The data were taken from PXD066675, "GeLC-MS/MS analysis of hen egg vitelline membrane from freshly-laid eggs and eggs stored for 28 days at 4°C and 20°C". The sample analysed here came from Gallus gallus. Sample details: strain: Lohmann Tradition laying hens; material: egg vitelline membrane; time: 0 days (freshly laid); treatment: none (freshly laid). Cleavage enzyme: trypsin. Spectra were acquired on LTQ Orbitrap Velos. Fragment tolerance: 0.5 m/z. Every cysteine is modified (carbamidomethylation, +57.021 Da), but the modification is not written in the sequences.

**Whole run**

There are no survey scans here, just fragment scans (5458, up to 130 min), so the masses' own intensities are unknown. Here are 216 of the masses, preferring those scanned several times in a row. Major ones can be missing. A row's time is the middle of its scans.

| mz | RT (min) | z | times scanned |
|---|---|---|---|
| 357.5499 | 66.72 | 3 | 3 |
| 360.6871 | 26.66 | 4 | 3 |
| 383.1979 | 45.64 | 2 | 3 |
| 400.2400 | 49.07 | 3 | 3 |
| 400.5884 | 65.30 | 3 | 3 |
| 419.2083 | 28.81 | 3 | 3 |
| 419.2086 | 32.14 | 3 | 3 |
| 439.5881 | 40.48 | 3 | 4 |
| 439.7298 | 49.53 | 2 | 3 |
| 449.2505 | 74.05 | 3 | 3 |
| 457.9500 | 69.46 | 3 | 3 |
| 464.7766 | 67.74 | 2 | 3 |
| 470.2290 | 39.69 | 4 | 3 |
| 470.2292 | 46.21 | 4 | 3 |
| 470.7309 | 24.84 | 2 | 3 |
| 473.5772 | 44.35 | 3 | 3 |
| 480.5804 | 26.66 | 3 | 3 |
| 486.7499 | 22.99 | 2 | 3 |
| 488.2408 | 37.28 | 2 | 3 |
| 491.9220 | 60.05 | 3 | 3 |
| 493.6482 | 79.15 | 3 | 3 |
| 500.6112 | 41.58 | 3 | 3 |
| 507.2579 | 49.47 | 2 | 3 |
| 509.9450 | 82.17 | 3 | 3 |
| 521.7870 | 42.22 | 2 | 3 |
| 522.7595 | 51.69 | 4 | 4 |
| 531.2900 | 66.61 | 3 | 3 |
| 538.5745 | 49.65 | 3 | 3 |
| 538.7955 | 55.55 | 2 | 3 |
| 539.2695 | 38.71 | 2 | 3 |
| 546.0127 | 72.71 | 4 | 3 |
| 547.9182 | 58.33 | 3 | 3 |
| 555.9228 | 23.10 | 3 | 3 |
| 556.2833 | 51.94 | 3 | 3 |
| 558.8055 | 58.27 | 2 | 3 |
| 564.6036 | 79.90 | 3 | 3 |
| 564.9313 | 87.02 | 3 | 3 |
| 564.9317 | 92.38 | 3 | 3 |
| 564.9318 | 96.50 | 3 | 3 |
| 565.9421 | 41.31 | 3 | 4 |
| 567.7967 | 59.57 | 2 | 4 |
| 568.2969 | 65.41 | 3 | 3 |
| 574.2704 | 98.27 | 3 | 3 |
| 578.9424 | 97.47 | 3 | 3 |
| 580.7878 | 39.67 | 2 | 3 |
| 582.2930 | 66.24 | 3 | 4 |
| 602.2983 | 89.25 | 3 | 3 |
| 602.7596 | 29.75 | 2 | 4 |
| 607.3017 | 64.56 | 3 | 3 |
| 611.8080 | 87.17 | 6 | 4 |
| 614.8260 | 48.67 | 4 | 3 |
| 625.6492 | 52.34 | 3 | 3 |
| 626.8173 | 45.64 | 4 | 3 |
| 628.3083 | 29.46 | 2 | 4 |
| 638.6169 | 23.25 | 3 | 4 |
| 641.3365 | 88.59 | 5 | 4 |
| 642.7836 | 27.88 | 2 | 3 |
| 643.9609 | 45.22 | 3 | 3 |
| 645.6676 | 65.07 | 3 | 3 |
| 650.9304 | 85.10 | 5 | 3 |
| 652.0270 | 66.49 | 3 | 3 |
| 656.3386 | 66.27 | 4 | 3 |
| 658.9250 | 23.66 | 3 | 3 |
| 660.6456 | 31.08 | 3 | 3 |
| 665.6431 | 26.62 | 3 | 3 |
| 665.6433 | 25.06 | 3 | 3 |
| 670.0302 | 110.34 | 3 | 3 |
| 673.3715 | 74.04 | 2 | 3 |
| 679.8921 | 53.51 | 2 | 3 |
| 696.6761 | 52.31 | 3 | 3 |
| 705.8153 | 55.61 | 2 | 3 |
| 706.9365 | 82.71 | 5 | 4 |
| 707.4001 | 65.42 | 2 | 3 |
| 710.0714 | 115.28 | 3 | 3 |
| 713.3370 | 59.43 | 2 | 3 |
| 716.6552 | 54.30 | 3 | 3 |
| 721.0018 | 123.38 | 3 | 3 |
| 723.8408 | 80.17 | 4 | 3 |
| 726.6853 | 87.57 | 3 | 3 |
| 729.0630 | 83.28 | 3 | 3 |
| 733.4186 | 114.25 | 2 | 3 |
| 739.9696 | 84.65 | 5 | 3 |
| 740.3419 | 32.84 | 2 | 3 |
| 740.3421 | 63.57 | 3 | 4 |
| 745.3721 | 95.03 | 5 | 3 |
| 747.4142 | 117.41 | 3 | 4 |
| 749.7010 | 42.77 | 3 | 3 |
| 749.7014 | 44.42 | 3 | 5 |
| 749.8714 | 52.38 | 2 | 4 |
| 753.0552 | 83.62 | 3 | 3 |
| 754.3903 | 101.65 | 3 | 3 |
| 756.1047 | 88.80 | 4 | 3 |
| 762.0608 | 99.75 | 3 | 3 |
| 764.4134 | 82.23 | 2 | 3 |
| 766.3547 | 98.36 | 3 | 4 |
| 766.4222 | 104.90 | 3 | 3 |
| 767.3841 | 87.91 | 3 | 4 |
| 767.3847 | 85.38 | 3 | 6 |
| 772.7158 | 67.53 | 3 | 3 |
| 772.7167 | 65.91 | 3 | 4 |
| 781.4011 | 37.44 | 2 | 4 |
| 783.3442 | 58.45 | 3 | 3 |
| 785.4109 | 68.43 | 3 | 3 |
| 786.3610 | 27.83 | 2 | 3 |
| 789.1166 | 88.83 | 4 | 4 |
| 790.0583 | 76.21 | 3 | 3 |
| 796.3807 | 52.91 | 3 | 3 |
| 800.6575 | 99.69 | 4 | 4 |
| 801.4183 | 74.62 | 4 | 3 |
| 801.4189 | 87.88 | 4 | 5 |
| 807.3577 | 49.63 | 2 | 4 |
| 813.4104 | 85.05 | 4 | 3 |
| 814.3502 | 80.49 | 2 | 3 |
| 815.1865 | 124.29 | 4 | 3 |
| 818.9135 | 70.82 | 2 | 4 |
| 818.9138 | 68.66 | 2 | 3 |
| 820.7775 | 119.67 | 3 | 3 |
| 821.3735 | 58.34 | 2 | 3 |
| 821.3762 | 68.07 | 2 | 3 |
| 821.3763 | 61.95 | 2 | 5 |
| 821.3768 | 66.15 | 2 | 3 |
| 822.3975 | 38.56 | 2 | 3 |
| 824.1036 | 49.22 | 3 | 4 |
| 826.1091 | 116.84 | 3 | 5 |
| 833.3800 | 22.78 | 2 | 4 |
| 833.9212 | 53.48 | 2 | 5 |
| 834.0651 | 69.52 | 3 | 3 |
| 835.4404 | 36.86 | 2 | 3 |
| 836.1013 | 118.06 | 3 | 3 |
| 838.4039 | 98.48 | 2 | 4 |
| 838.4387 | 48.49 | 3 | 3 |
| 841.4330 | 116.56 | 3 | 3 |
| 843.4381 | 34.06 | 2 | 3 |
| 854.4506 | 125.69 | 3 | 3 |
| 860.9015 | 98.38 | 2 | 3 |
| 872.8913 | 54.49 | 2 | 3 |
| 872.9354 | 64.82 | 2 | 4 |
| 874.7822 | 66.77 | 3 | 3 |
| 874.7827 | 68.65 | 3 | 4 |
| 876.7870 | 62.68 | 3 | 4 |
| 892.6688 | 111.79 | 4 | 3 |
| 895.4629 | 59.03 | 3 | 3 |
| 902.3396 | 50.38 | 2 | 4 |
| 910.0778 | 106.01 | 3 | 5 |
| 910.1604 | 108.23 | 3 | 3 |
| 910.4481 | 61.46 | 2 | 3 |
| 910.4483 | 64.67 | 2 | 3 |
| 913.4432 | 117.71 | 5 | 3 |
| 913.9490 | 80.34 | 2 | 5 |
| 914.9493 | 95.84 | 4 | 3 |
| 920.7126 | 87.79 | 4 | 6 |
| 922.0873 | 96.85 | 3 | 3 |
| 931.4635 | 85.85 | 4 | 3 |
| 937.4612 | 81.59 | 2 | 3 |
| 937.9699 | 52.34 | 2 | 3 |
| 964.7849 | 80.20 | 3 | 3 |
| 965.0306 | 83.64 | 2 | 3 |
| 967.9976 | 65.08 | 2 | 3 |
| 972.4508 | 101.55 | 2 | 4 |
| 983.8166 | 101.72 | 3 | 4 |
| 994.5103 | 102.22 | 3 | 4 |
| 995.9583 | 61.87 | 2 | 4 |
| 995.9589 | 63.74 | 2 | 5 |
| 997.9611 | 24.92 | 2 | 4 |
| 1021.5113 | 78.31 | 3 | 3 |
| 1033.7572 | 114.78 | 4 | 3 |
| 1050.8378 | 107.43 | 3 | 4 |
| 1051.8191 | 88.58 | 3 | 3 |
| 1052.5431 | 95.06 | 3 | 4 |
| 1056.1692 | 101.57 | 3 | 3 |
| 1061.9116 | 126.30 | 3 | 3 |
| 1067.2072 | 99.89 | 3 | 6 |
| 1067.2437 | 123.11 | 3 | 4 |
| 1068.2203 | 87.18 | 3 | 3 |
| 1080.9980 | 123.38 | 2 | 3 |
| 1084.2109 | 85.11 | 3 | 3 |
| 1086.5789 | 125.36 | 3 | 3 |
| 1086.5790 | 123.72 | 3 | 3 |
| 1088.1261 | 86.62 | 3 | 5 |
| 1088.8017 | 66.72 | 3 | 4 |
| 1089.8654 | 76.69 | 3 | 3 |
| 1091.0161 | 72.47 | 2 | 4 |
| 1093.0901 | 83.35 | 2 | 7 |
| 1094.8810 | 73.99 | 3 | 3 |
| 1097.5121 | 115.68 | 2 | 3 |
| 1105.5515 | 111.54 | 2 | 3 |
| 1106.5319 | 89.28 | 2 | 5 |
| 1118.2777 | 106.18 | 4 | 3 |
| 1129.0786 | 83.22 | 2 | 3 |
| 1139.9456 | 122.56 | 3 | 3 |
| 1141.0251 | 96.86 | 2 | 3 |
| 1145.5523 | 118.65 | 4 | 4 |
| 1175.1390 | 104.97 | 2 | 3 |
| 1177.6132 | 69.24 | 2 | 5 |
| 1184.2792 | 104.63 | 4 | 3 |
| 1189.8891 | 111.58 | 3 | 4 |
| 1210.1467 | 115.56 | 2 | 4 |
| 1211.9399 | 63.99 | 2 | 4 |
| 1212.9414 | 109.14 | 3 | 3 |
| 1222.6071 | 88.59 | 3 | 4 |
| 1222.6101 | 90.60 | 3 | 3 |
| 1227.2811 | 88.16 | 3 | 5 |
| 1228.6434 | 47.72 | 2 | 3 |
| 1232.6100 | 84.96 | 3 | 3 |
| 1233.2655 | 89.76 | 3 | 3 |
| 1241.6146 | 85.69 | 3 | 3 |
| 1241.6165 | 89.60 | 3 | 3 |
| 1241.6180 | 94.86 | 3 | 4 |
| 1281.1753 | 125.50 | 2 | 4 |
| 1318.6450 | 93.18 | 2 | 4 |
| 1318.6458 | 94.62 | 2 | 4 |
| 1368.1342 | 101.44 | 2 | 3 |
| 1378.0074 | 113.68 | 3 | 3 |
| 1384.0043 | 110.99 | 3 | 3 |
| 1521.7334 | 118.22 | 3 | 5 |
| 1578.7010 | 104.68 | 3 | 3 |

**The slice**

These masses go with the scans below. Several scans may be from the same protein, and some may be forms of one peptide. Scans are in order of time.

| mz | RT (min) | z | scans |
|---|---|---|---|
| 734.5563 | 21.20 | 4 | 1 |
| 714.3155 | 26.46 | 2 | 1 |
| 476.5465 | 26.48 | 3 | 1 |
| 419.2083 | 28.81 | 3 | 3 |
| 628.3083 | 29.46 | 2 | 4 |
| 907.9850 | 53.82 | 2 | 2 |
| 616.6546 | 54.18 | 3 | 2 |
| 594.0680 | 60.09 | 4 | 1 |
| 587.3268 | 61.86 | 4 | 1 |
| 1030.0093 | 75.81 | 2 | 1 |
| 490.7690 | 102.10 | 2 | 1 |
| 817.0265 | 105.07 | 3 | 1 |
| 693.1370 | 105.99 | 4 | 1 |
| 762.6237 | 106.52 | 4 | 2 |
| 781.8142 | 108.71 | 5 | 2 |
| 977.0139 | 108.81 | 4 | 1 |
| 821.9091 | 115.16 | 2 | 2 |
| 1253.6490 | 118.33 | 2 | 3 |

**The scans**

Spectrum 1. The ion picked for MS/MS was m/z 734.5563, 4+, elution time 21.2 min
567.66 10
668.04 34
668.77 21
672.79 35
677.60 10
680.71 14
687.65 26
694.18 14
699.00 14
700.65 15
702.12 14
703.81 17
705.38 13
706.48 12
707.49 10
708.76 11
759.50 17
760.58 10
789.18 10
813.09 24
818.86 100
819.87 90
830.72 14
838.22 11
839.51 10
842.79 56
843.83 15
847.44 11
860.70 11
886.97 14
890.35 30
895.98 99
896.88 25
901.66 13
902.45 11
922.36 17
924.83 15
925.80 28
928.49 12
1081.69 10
Peptide matches:
- YSCAPDNHGLEDGSGQDSGSAAGTSHETK | strong, 90%
Annotation: y(7) (759.50); y(9) (901.66); y(17)++ (789.18); y(25)+++ (818.86); y(26)+++ (842.79); y(27)+++ (895.98); b(6) (694.18); b(8)-NH3 (928.49)

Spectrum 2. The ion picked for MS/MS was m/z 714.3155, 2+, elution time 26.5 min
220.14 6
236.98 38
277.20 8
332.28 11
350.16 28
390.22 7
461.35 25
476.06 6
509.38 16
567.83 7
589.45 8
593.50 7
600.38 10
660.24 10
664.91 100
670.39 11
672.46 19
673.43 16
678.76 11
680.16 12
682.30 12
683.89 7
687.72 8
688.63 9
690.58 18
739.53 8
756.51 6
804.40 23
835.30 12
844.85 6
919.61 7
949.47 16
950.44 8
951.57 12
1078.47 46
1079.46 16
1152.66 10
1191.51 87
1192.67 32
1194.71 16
Peptide matches:
- VHIENYYCDSK | very strong, 99%
Annotation: y(4) (509.38); y(5) (672.46); y(6) (835.30); y(7) (949.47); y(8) (1078.47); y(9) (1191.51); y(10)++ (664.91); b(2) (236.98); b(3) (350.16); b(5) (593.50); b(6) (756.51); b(7) (919.61); b(9) (1194.71); b(2)-NH3 (220.14); b(3)-H2O (332.28); b(4)-H2O (461.35); y(7) M+1 (950.44); y(9) M+1 (1192.67)

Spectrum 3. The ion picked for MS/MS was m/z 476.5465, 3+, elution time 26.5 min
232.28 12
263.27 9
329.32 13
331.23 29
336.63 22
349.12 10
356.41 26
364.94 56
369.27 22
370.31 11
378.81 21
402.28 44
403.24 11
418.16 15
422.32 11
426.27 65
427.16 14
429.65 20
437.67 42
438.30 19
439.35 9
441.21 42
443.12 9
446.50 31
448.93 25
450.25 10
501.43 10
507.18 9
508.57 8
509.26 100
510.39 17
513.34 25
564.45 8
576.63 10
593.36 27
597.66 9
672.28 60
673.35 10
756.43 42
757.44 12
Same neutral mass as scan 2, in a different charge state and at about the same time. The peaks in common include that scan's b(5), b(6), y(4) and y(5).
Peptide matches:
- VHIENYYCDSK | very strong, 99%
Annotation: y(3) (349.12); y(4) (509.26); y(5) (672.28); y(5)++ (336.63); y(6)++ (418.16); b(5) (593.36); b(6) (756.43); b(6)++ (378.81); b(9)++ (597.66); y(3)-H2O (331.23); y(4) M+1 (510.39); y(5) M+1 (673.35); b(6) M+1 (757.44)

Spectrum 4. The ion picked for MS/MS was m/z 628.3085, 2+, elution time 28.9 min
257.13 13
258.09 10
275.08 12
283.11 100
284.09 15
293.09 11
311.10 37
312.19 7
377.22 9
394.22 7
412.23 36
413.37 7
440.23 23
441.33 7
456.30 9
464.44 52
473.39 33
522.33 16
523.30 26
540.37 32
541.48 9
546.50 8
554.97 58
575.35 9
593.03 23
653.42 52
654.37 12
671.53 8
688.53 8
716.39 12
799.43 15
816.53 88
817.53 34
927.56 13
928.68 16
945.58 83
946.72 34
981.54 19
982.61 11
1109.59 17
Peptide matches:
- FYEYLQHQK | very strong, 99%
Annotation: y(4) (540.37); y(5) (653.42); y(6) (816.53); y(7) (945.58); y(7)++ (473.39); y(8)++ (554.97); b(2) (311.10); b(3) (440.23); b(5) (716.39); b(7) (981.54); b(8) (1109.59); y(2)-H2O (257.13); y(3)-H2O (394.22); y(4)-H2O (522.33); y(4)-NH3 (523.30); y(6)-NH3 (799.43); y(7)-H2O (927.56); b(2)-H2O (293.09); a(2) (283.11); a(4) (575.35); a(5) (688.53); a(3) or y(3) (412.23); b(3) M+1 (441.33); y(4) M+1 (541.48); y(5) M+1 (654.37); y(6) M+1 (817.53); y(7) M+1 (946.72); b(7) M+1 (982.61)

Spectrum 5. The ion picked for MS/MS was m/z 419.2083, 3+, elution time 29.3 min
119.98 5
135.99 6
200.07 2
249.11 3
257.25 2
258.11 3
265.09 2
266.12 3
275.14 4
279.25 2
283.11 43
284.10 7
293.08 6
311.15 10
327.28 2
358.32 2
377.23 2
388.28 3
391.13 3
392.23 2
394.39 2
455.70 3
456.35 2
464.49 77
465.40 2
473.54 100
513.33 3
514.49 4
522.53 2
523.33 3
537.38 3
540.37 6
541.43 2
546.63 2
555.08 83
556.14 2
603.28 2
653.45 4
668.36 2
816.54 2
Same neutral mass as scan 4, at another charge and at about the same time. The peaks in common include scan 4's b(2), y(4), y(5), y(6), y(7)++ and y(8)++.
Peptide matches:
- FYEYLQHQK | very strong, 99%
Annotation: y(2) (275.14); y(4) (540.37); y(5) (653.45); y(5)++ (327.28); y(6) (816.54); y(7)++ (473.54); y(8)++ (555.08); b(2) (311.15); b(4) (603.28); y(2)-NH3 (258.11); y(4)-NH3 (523.33); y(7)-H2O++ (464.49); a(2) (283.11); Imm-Y (135.99); y(4) M+1 (541.43)

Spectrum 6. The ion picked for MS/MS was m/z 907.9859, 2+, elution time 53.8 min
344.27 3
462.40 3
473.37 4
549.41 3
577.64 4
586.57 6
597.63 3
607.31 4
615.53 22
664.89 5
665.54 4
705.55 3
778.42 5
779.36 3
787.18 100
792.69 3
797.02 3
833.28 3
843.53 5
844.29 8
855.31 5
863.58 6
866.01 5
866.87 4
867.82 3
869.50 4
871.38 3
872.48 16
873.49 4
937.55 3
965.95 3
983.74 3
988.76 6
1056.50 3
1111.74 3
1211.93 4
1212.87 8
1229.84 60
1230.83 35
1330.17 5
Peptide matches:
- EIPFVPNQGQKDTITK | very strong, 99%
Annotation: y(4) (462.40); y(5) (577.64); y(6) (705.55); y(11) (1229.84); y(11)++ (615.53); y(14)++ (787.18); b(5) (586.57); y(8)-H2O (872.48); y(11)-H2O (1211.93); y(11)-NH3 (1212.87); b(6)-H2O (665.54); y(8)-H2O M+1 (873.49); y(11) M+1 (1230.83)

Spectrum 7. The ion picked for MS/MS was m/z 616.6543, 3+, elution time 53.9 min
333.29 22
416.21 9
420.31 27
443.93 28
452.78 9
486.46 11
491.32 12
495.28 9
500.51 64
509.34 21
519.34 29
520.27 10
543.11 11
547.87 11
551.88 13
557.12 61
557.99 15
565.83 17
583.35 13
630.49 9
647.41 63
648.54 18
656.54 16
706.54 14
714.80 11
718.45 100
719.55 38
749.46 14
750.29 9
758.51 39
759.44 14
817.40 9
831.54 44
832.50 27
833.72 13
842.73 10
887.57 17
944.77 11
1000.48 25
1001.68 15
Peptide matches:
- QSTEHTGYLLAQVSSVK | very strong, 99%
Annotation: y(3) (333.29); y(4) (420.31); y(5) (519.34); y(6) (647.41); y(7) (718.45); y(8) (831.54); y(8)++ (416.21); b(8)++ (452.78); b(9)++ (509.34); b(10)++ (565.83); b(13)++ (714.80); b(14)++ (758.51); b(9)-H2O++ (500.51); b(12)-H2O++ (656.54); b(14)-H2O++ (749.46); y(5) M+1 (520.27); y(6) M+1 (648.54); y(7) M+1 (719.55); y(8) M+1 (832.50)

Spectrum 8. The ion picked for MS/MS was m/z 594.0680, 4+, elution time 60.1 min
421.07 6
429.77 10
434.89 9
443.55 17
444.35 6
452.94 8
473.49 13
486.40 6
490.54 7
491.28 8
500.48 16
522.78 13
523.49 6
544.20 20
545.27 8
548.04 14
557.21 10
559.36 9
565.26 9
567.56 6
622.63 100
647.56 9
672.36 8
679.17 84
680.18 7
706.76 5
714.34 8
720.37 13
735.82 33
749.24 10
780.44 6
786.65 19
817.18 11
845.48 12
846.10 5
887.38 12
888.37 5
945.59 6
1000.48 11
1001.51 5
Peptide matches:
- QSTEHTGYLLAQVSSVKQQIR | very strong, 99%
Annotation: y(4) (544.20); y(5) (672.36); y(7)++ (429.77); y(8) (945.59); y(8)++ (473.49); y(9)++ (522.78); y(11)++ (622.63); y(12)++ (679.17); y(13)++ (735.82); y(14)++ (817.18); y(15)++ (845.48); y(19)+++ (720.37); b(5)-H2O (565.26); b(9)-NH3 (1000.48); y(20)+++ or b(14)-H2O++ (749.24); y(4) M+1 (545.27); b(9)-NH3 M+1 (1001.51)

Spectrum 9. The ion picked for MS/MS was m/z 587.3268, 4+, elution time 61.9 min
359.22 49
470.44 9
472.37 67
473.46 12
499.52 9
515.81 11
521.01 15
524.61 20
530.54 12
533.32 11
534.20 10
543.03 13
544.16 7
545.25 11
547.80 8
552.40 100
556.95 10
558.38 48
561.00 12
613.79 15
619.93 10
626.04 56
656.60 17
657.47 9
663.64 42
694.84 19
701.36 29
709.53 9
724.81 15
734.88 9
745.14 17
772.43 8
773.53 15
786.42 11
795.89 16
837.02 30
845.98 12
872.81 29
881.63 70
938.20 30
Peptide matches:
- TKIEVSEDGTKASAATTAILIAR | very strong, 99%
Annotation: y(3) (359.22); y(6) (656.60); y(14)++ (694.84); y(16)+++ (521.01); b(14)++ (709.53); b(15)++ (745.14); b(16)++ (795.89); b(17)++ (845.98); b(18)++ (881.63); b(20)+++ (663.64); b(17)-H2O++ (837.02); y(4) or b(4) (472.37); y(19)+++ or b(19)+++ (626.04); y(19)++ or b(19)++ (938.20); y(6) M+1 (657.47)

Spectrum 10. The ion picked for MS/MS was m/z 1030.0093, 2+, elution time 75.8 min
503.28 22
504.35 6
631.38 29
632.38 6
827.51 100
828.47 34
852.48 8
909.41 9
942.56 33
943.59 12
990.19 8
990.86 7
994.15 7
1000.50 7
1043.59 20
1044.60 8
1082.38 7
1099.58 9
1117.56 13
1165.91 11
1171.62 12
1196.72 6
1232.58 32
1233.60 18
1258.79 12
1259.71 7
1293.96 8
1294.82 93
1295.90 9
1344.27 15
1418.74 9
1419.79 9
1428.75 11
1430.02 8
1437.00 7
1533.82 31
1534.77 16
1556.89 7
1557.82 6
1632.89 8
Peptide matches:
- EILAVDCSQTDPVQSQLR | very strong, 99%
Annotation: y(4) (503.28); y(5) (631.38); y(7) (827.51); y(8) (942.56); y(9) (1043.59); y(10) (1171.62); y(11) (1258.79); y(12) (1418.74); y(13) (1533.82); y(14) (1632.89); y(15)++ (852.48); y(16)++ (909.41); b(10) (1117.56); b(11) (1232.58); b(13) (1428.75); b(14) (1556.89); b(10)-H2O (1099.58); y(4) M+1 (504.35); y(5) M+1 (632.38); y(7) M+1 (828.47); y(8) M+1 (943.59); y(9) M+1 (1044.60); b(11) M+1 (1233.60); y(11) M+1 (1259.71); y(12) M+1 (1419.79); y(13) M+1 (1534.77); b(14) M+1 (1557.82)

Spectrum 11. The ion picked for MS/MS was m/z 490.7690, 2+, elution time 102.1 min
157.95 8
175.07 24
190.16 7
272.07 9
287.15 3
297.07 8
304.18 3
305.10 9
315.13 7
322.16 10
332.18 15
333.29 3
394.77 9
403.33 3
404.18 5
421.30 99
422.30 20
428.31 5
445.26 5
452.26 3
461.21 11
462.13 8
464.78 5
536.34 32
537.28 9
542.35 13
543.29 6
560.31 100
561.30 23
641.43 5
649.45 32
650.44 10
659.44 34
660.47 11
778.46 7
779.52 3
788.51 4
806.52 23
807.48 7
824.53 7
Peptide matches: no peptide assigned

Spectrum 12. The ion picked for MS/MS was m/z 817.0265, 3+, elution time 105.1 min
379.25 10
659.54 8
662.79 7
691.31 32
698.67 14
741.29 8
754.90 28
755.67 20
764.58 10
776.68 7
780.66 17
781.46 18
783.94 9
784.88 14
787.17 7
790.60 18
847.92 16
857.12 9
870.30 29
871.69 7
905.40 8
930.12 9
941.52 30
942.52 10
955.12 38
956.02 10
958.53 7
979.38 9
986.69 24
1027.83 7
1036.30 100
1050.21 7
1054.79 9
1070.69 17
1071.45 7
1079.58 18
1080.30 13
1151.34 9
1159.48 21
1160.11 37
Peptide matches:
- VYDYYHPEEQALADYNVSCI | very strong, 99%
Annotation: y(3) (379.25); y(7) (870.30); y(8) (941.52); y(9) (1054.79); y(16)++ (955.12); b(10)++ (662.79); b(11)++ (698.67); b(12)++ (754.90); b(13)++ (790.60); b(14)++ (847.92); b(16)++ (986.69); b(17)++ (1036.30); b(18)++ (1079.58); b(19)++ (1159.48); b(13)-H2O++ (781.46); b(18)-H2O++ (1070.69); y(8) M+1 (942.52)

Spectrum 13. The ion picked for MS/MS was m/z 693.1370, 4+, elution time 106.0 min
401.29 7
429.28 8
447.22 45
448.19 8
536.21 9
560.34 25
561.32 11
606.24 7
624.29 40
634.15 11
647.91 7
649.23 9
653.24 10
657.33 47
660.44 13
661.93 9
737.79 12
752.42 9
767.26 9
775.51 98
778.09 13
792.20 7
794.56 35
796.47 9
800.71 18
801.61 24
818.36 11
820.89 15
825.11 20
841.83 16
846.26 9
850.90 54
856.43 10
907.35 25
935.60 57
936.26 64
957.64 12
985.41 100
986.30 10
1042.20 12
Peptide matches:
- AKPQDNVVVSPHGIASVLGVLQLGADGK | strong, 90%
Annotation: y(5) (447.22); y(6) (560.34); y(8) (801.61); y(8)++ (401.29); y(10) (957.64); y(17)++ (818.36); b(17)++ (850.90); b(18)++ (907.35); b(19)++ (935.60); b(19)+++ (624.29); b(20)++ (985.41); b(20)+++ (657.33); b(22)+++ (737.79); b(23)+++ (775.51); b(24)+++ (794.56); b(26)+++ (856.43); y(5)-H2O (429.28); b(16)-H2O++ (792.20); y(5) M+1 (448.19); y(6) M+1 (561.32)

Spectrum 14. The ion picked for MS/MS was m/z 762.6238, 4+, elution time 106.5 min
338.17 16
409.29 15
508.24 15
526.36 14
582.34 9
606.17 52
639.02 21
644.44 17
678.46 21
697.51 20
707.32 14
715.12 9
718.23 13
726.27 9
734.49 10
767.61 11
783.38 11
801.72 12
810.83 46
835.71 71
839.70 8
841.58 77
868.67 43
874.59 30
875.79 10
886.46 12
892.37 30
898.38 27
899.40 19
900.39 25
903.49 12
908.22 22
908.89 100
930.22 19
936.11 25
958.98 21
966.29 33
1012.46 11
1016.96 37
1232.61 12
Peptide matches:
- EILAVDCSQTDPVQSQLREQFEDALR | strong, 90%
Annotation: y(9)++ (582.34); y(13)++ (810.83); y(15)++ (908.89); y(15)+++ (606.17); y(16)++ (966.29); y(16)+++ (644.44); y(17)++ (1016.96); y(21)+++ (841.58); y(22)+++ (874.59); y(23)+++ (898.38); y(24)+++ (936.11); b(5) (526.36); b(11) (1232.61); b(13)++ (715.12); b(16)++ (886.46); b(3)-H2O (338.17); b(4)-H2O (409.29); b(5)-H2O (508.24); b(7)-H2O (783.38)

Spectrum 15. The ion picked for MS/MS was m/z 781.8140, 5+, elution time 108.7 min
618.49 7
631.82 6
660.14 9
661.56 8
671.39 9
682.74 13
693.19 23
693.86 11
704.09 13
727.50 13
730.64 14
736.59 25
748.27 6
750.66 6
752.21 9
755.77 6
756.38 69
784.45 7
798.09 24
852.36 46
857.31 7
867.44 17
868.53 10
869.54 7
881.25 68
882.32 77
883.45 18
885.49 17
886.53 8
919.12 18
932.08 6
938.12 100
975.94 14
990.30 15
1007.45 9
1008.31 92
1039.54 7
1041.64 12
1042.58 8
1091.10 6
Peptide matches:
- APDCGGILTPLGLSYLAEVSKPHAEVVLRQDLMAQR | weak, 60%
Annotation: y(5) (618.49); y(15)++ (882.32); y(18)+++ (693.19); y(23)+++ (881.25); b(7) (671.39); b(8) (784.45); b(9) (885.49); b(20)++ (1008.31); b(9)-H2O (867.44); b(9)-H2O M+1 (868.53); b(9) M+1 (886.53)

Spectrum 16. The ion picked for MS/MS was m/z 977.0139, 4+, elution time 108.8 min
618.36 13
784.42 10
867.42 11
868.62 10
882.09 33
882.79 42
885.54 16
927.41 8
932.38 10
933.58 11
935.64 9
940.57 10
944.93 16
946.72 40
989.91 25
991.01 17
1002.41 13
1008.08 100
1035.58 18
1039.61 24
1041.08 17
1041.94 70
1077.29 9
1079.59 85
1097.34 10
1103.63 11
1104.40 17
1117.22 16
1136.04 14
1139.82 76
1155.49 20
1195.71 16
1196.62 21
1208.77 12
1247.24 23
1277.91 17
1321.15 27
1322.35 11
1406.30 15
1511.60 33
Peptide matches:
- APDCGGILTPLGLSYLAEVSKPHAEVVLRQDLMAQR | strong, 90%
Annotation: y(5) (618.36); y(15)++ (882.09); y(19)++ (1103.63); y(21)++ (1195.71); y(23)++ (1321.15); b(8) (784.42); b(9) (885.54); b(20)++ (1008.08); b(9)-H2O (867.42)

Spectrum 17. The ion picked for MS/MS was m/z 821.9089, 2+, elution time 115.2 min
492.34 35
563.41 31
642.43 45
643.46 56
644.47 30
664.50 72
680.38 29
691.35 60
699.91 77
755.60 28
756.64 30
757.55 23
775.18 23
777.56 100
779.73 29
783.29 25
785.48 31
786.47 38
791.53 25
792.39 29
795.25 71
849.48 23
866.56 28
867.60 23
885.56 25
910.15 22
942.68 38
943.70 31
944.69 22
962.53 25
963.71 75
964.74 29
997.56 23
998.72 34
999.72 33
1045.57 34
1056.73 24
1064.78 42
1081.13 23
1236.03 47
Peptide matches:
- DEYGNTWLTAFVVK | very strong, 99%
Annotation: y(4) (492.34); y(5) (563.41); y(6) (664.50); y(7) (777.56); y(8) (963.71); y(9) (1064.78); y(12)++ (699.91); b(6) (680.38); b(7) (866.56); y(13)-H2O++ (755.60); b(7)-NH3 (849.48); b(8)-NH3 (962.53); y(8) M+1 (964.74)

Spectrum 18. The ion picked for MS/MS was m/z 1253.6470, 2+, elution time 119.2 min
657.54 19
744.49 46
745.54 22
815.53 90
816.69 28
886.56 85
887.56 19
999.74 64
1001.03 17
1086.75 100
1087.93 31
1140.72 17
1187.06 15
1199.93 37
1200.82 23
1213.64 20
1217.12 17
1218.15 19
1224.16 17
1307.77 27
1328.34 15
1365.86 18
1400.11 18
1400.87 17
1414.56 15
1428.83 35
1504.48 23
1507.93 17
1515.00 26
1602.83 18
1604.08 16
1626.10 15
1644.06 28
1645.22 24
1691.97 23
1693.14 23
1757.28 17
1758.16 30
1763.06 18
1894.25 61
Peptide matches:
- MM[Oxidation]ISTAVIEDAELSLAASNVGLVR | weak, 55%
- M[Oxidation]MISTAVIEDAELSLAASNVGLVR | weak, 45%
The site of the modification is ambiguous.
Annotation for the first candidate: y(6) (657.54); y(7) (744.49); y(8) (815.53); y(9) (886.56); y(10) (999.74); y(11) (1086.75); y(12) (1199.93); y(14) (1400.11); y(15) (1515.00); y(16) (1644.06); y(17) (1757.28); b(12) (1307.77); b(14) (1507.93); b(16) (1691.97); b(17) (1763.06); y(16)-H2O (1626.10); b(15)-H2O (1602.83); y(7) M+1 (745.54); y(8) M+1 (816.69); y(9) M+1 (887.56); y(11) M+1 (1087.93); y(12) M+1 (1200.82); y(16) M+1 (1645.22); b(16) M+1 (1693.14)

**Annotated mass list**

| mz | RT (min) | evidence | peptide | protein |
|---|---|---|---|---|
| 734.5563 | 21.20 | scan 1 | YSCAPDNHGLEDGSGQDSGSAAGTSHETK | Ovocalyxin-32 (Q90YI1) |
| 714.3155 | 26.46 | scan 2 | VHIENYYCDSK | Mucin-5AC (A0A8V1A049) |
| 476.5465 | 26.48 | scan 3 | VHIENYYCDSK | Mucin-5AC (A0A8V1A049) |
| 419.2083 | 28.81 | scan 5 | FYEYLQHQK | Ovocalyxin-32 (Q90YI1) |
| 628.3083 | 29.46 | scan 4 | FYEYLQHQK | Ovocalyxin-32 (Q90YI1) |
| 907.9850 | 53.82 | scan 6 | EIPFVPNQGQKDTITK | A2ML1 |
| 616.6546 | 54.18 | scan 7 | QSTEHTGYLLAQVSSVK | Ovocalyxin-32 (Q90YI1) |
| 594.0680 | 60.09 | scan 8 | QSTEHTGYLLAQVSSVKQQIR | Ovocalyxin-32 (Q90YI1) |
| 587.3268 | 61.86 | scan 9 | TKIEVSEDGTKASAATTAILIAR | SERPINE2 |
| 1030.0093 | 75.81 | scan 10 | EILAVDCSQTDPVQSQLR | CLU |
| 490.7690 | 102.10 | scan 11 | unlabelled | - |
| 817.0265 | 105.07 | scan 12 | VYDYYHPEEQALADYNVSCI | A2ML1 |
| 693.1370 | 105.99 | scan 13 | AKPQDNVVVSPHGIASVLGVLQLGADGK | SERPINE2 |
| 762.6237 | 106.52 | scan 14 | EILAVDCSQTDPVQSQLREQFEDALR | CLU |
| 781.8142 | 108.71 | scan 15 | APDCGGILTPLGLSYLAEVSKPHAEVVLRQDLMAQR (uncertain) | OvoglobulinG2 type AA (I0J172), if the peptide is right |
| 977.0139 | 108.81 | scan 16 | APDCGGILTPLGLSYLAEVSKPHAEVVLRQDLMAQR | OvoglobulinG2 type AA (I0J172) |
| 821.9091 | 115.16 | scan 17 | DEYGNTWLTAFVVK | A2ML1 |
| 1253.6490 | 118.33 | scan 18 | MM[Oxidation]ISTAVIEDAELSLAASNVGLVR (site uncertain) | OvoglobulinG2 type AA (I0J172) |

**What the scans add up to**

- Scans 1, 4, 5, 7 and 8: 4 peptides of Ovocalyxin-32 (Q90YI1). These scans cover residues 139-147, 184-204 and 244-272 of its 275 residues.
- Scans 6, 12 and 17: 3 peptides of Alpha-2-macroglobulin like 1 (A2ML1, A0A8V0ZQ48). These scans cover residues 458-473, 605-618 and 1009-1028 of its 1028 residues.
- Scans 9 and 13: 2 peptides of Serpin family E member 2 (SERPINE2, A0A8V1ACC3). These scans cover residues 107-134 and 403-425 of its 458 residues.
- Scans 10 and 14: 2 peptides of Clusterin (CLU, A0A8V0Y0J2). These scans cover residues 360-385 of its 503 residues.
- Scans 16 and 18: 2 peptides of OvoglobulinG2 type AA (G2, I0J172). These scans cover residues 16-51 and 353-376 of its 439 residues. Scan 15 may belong here too.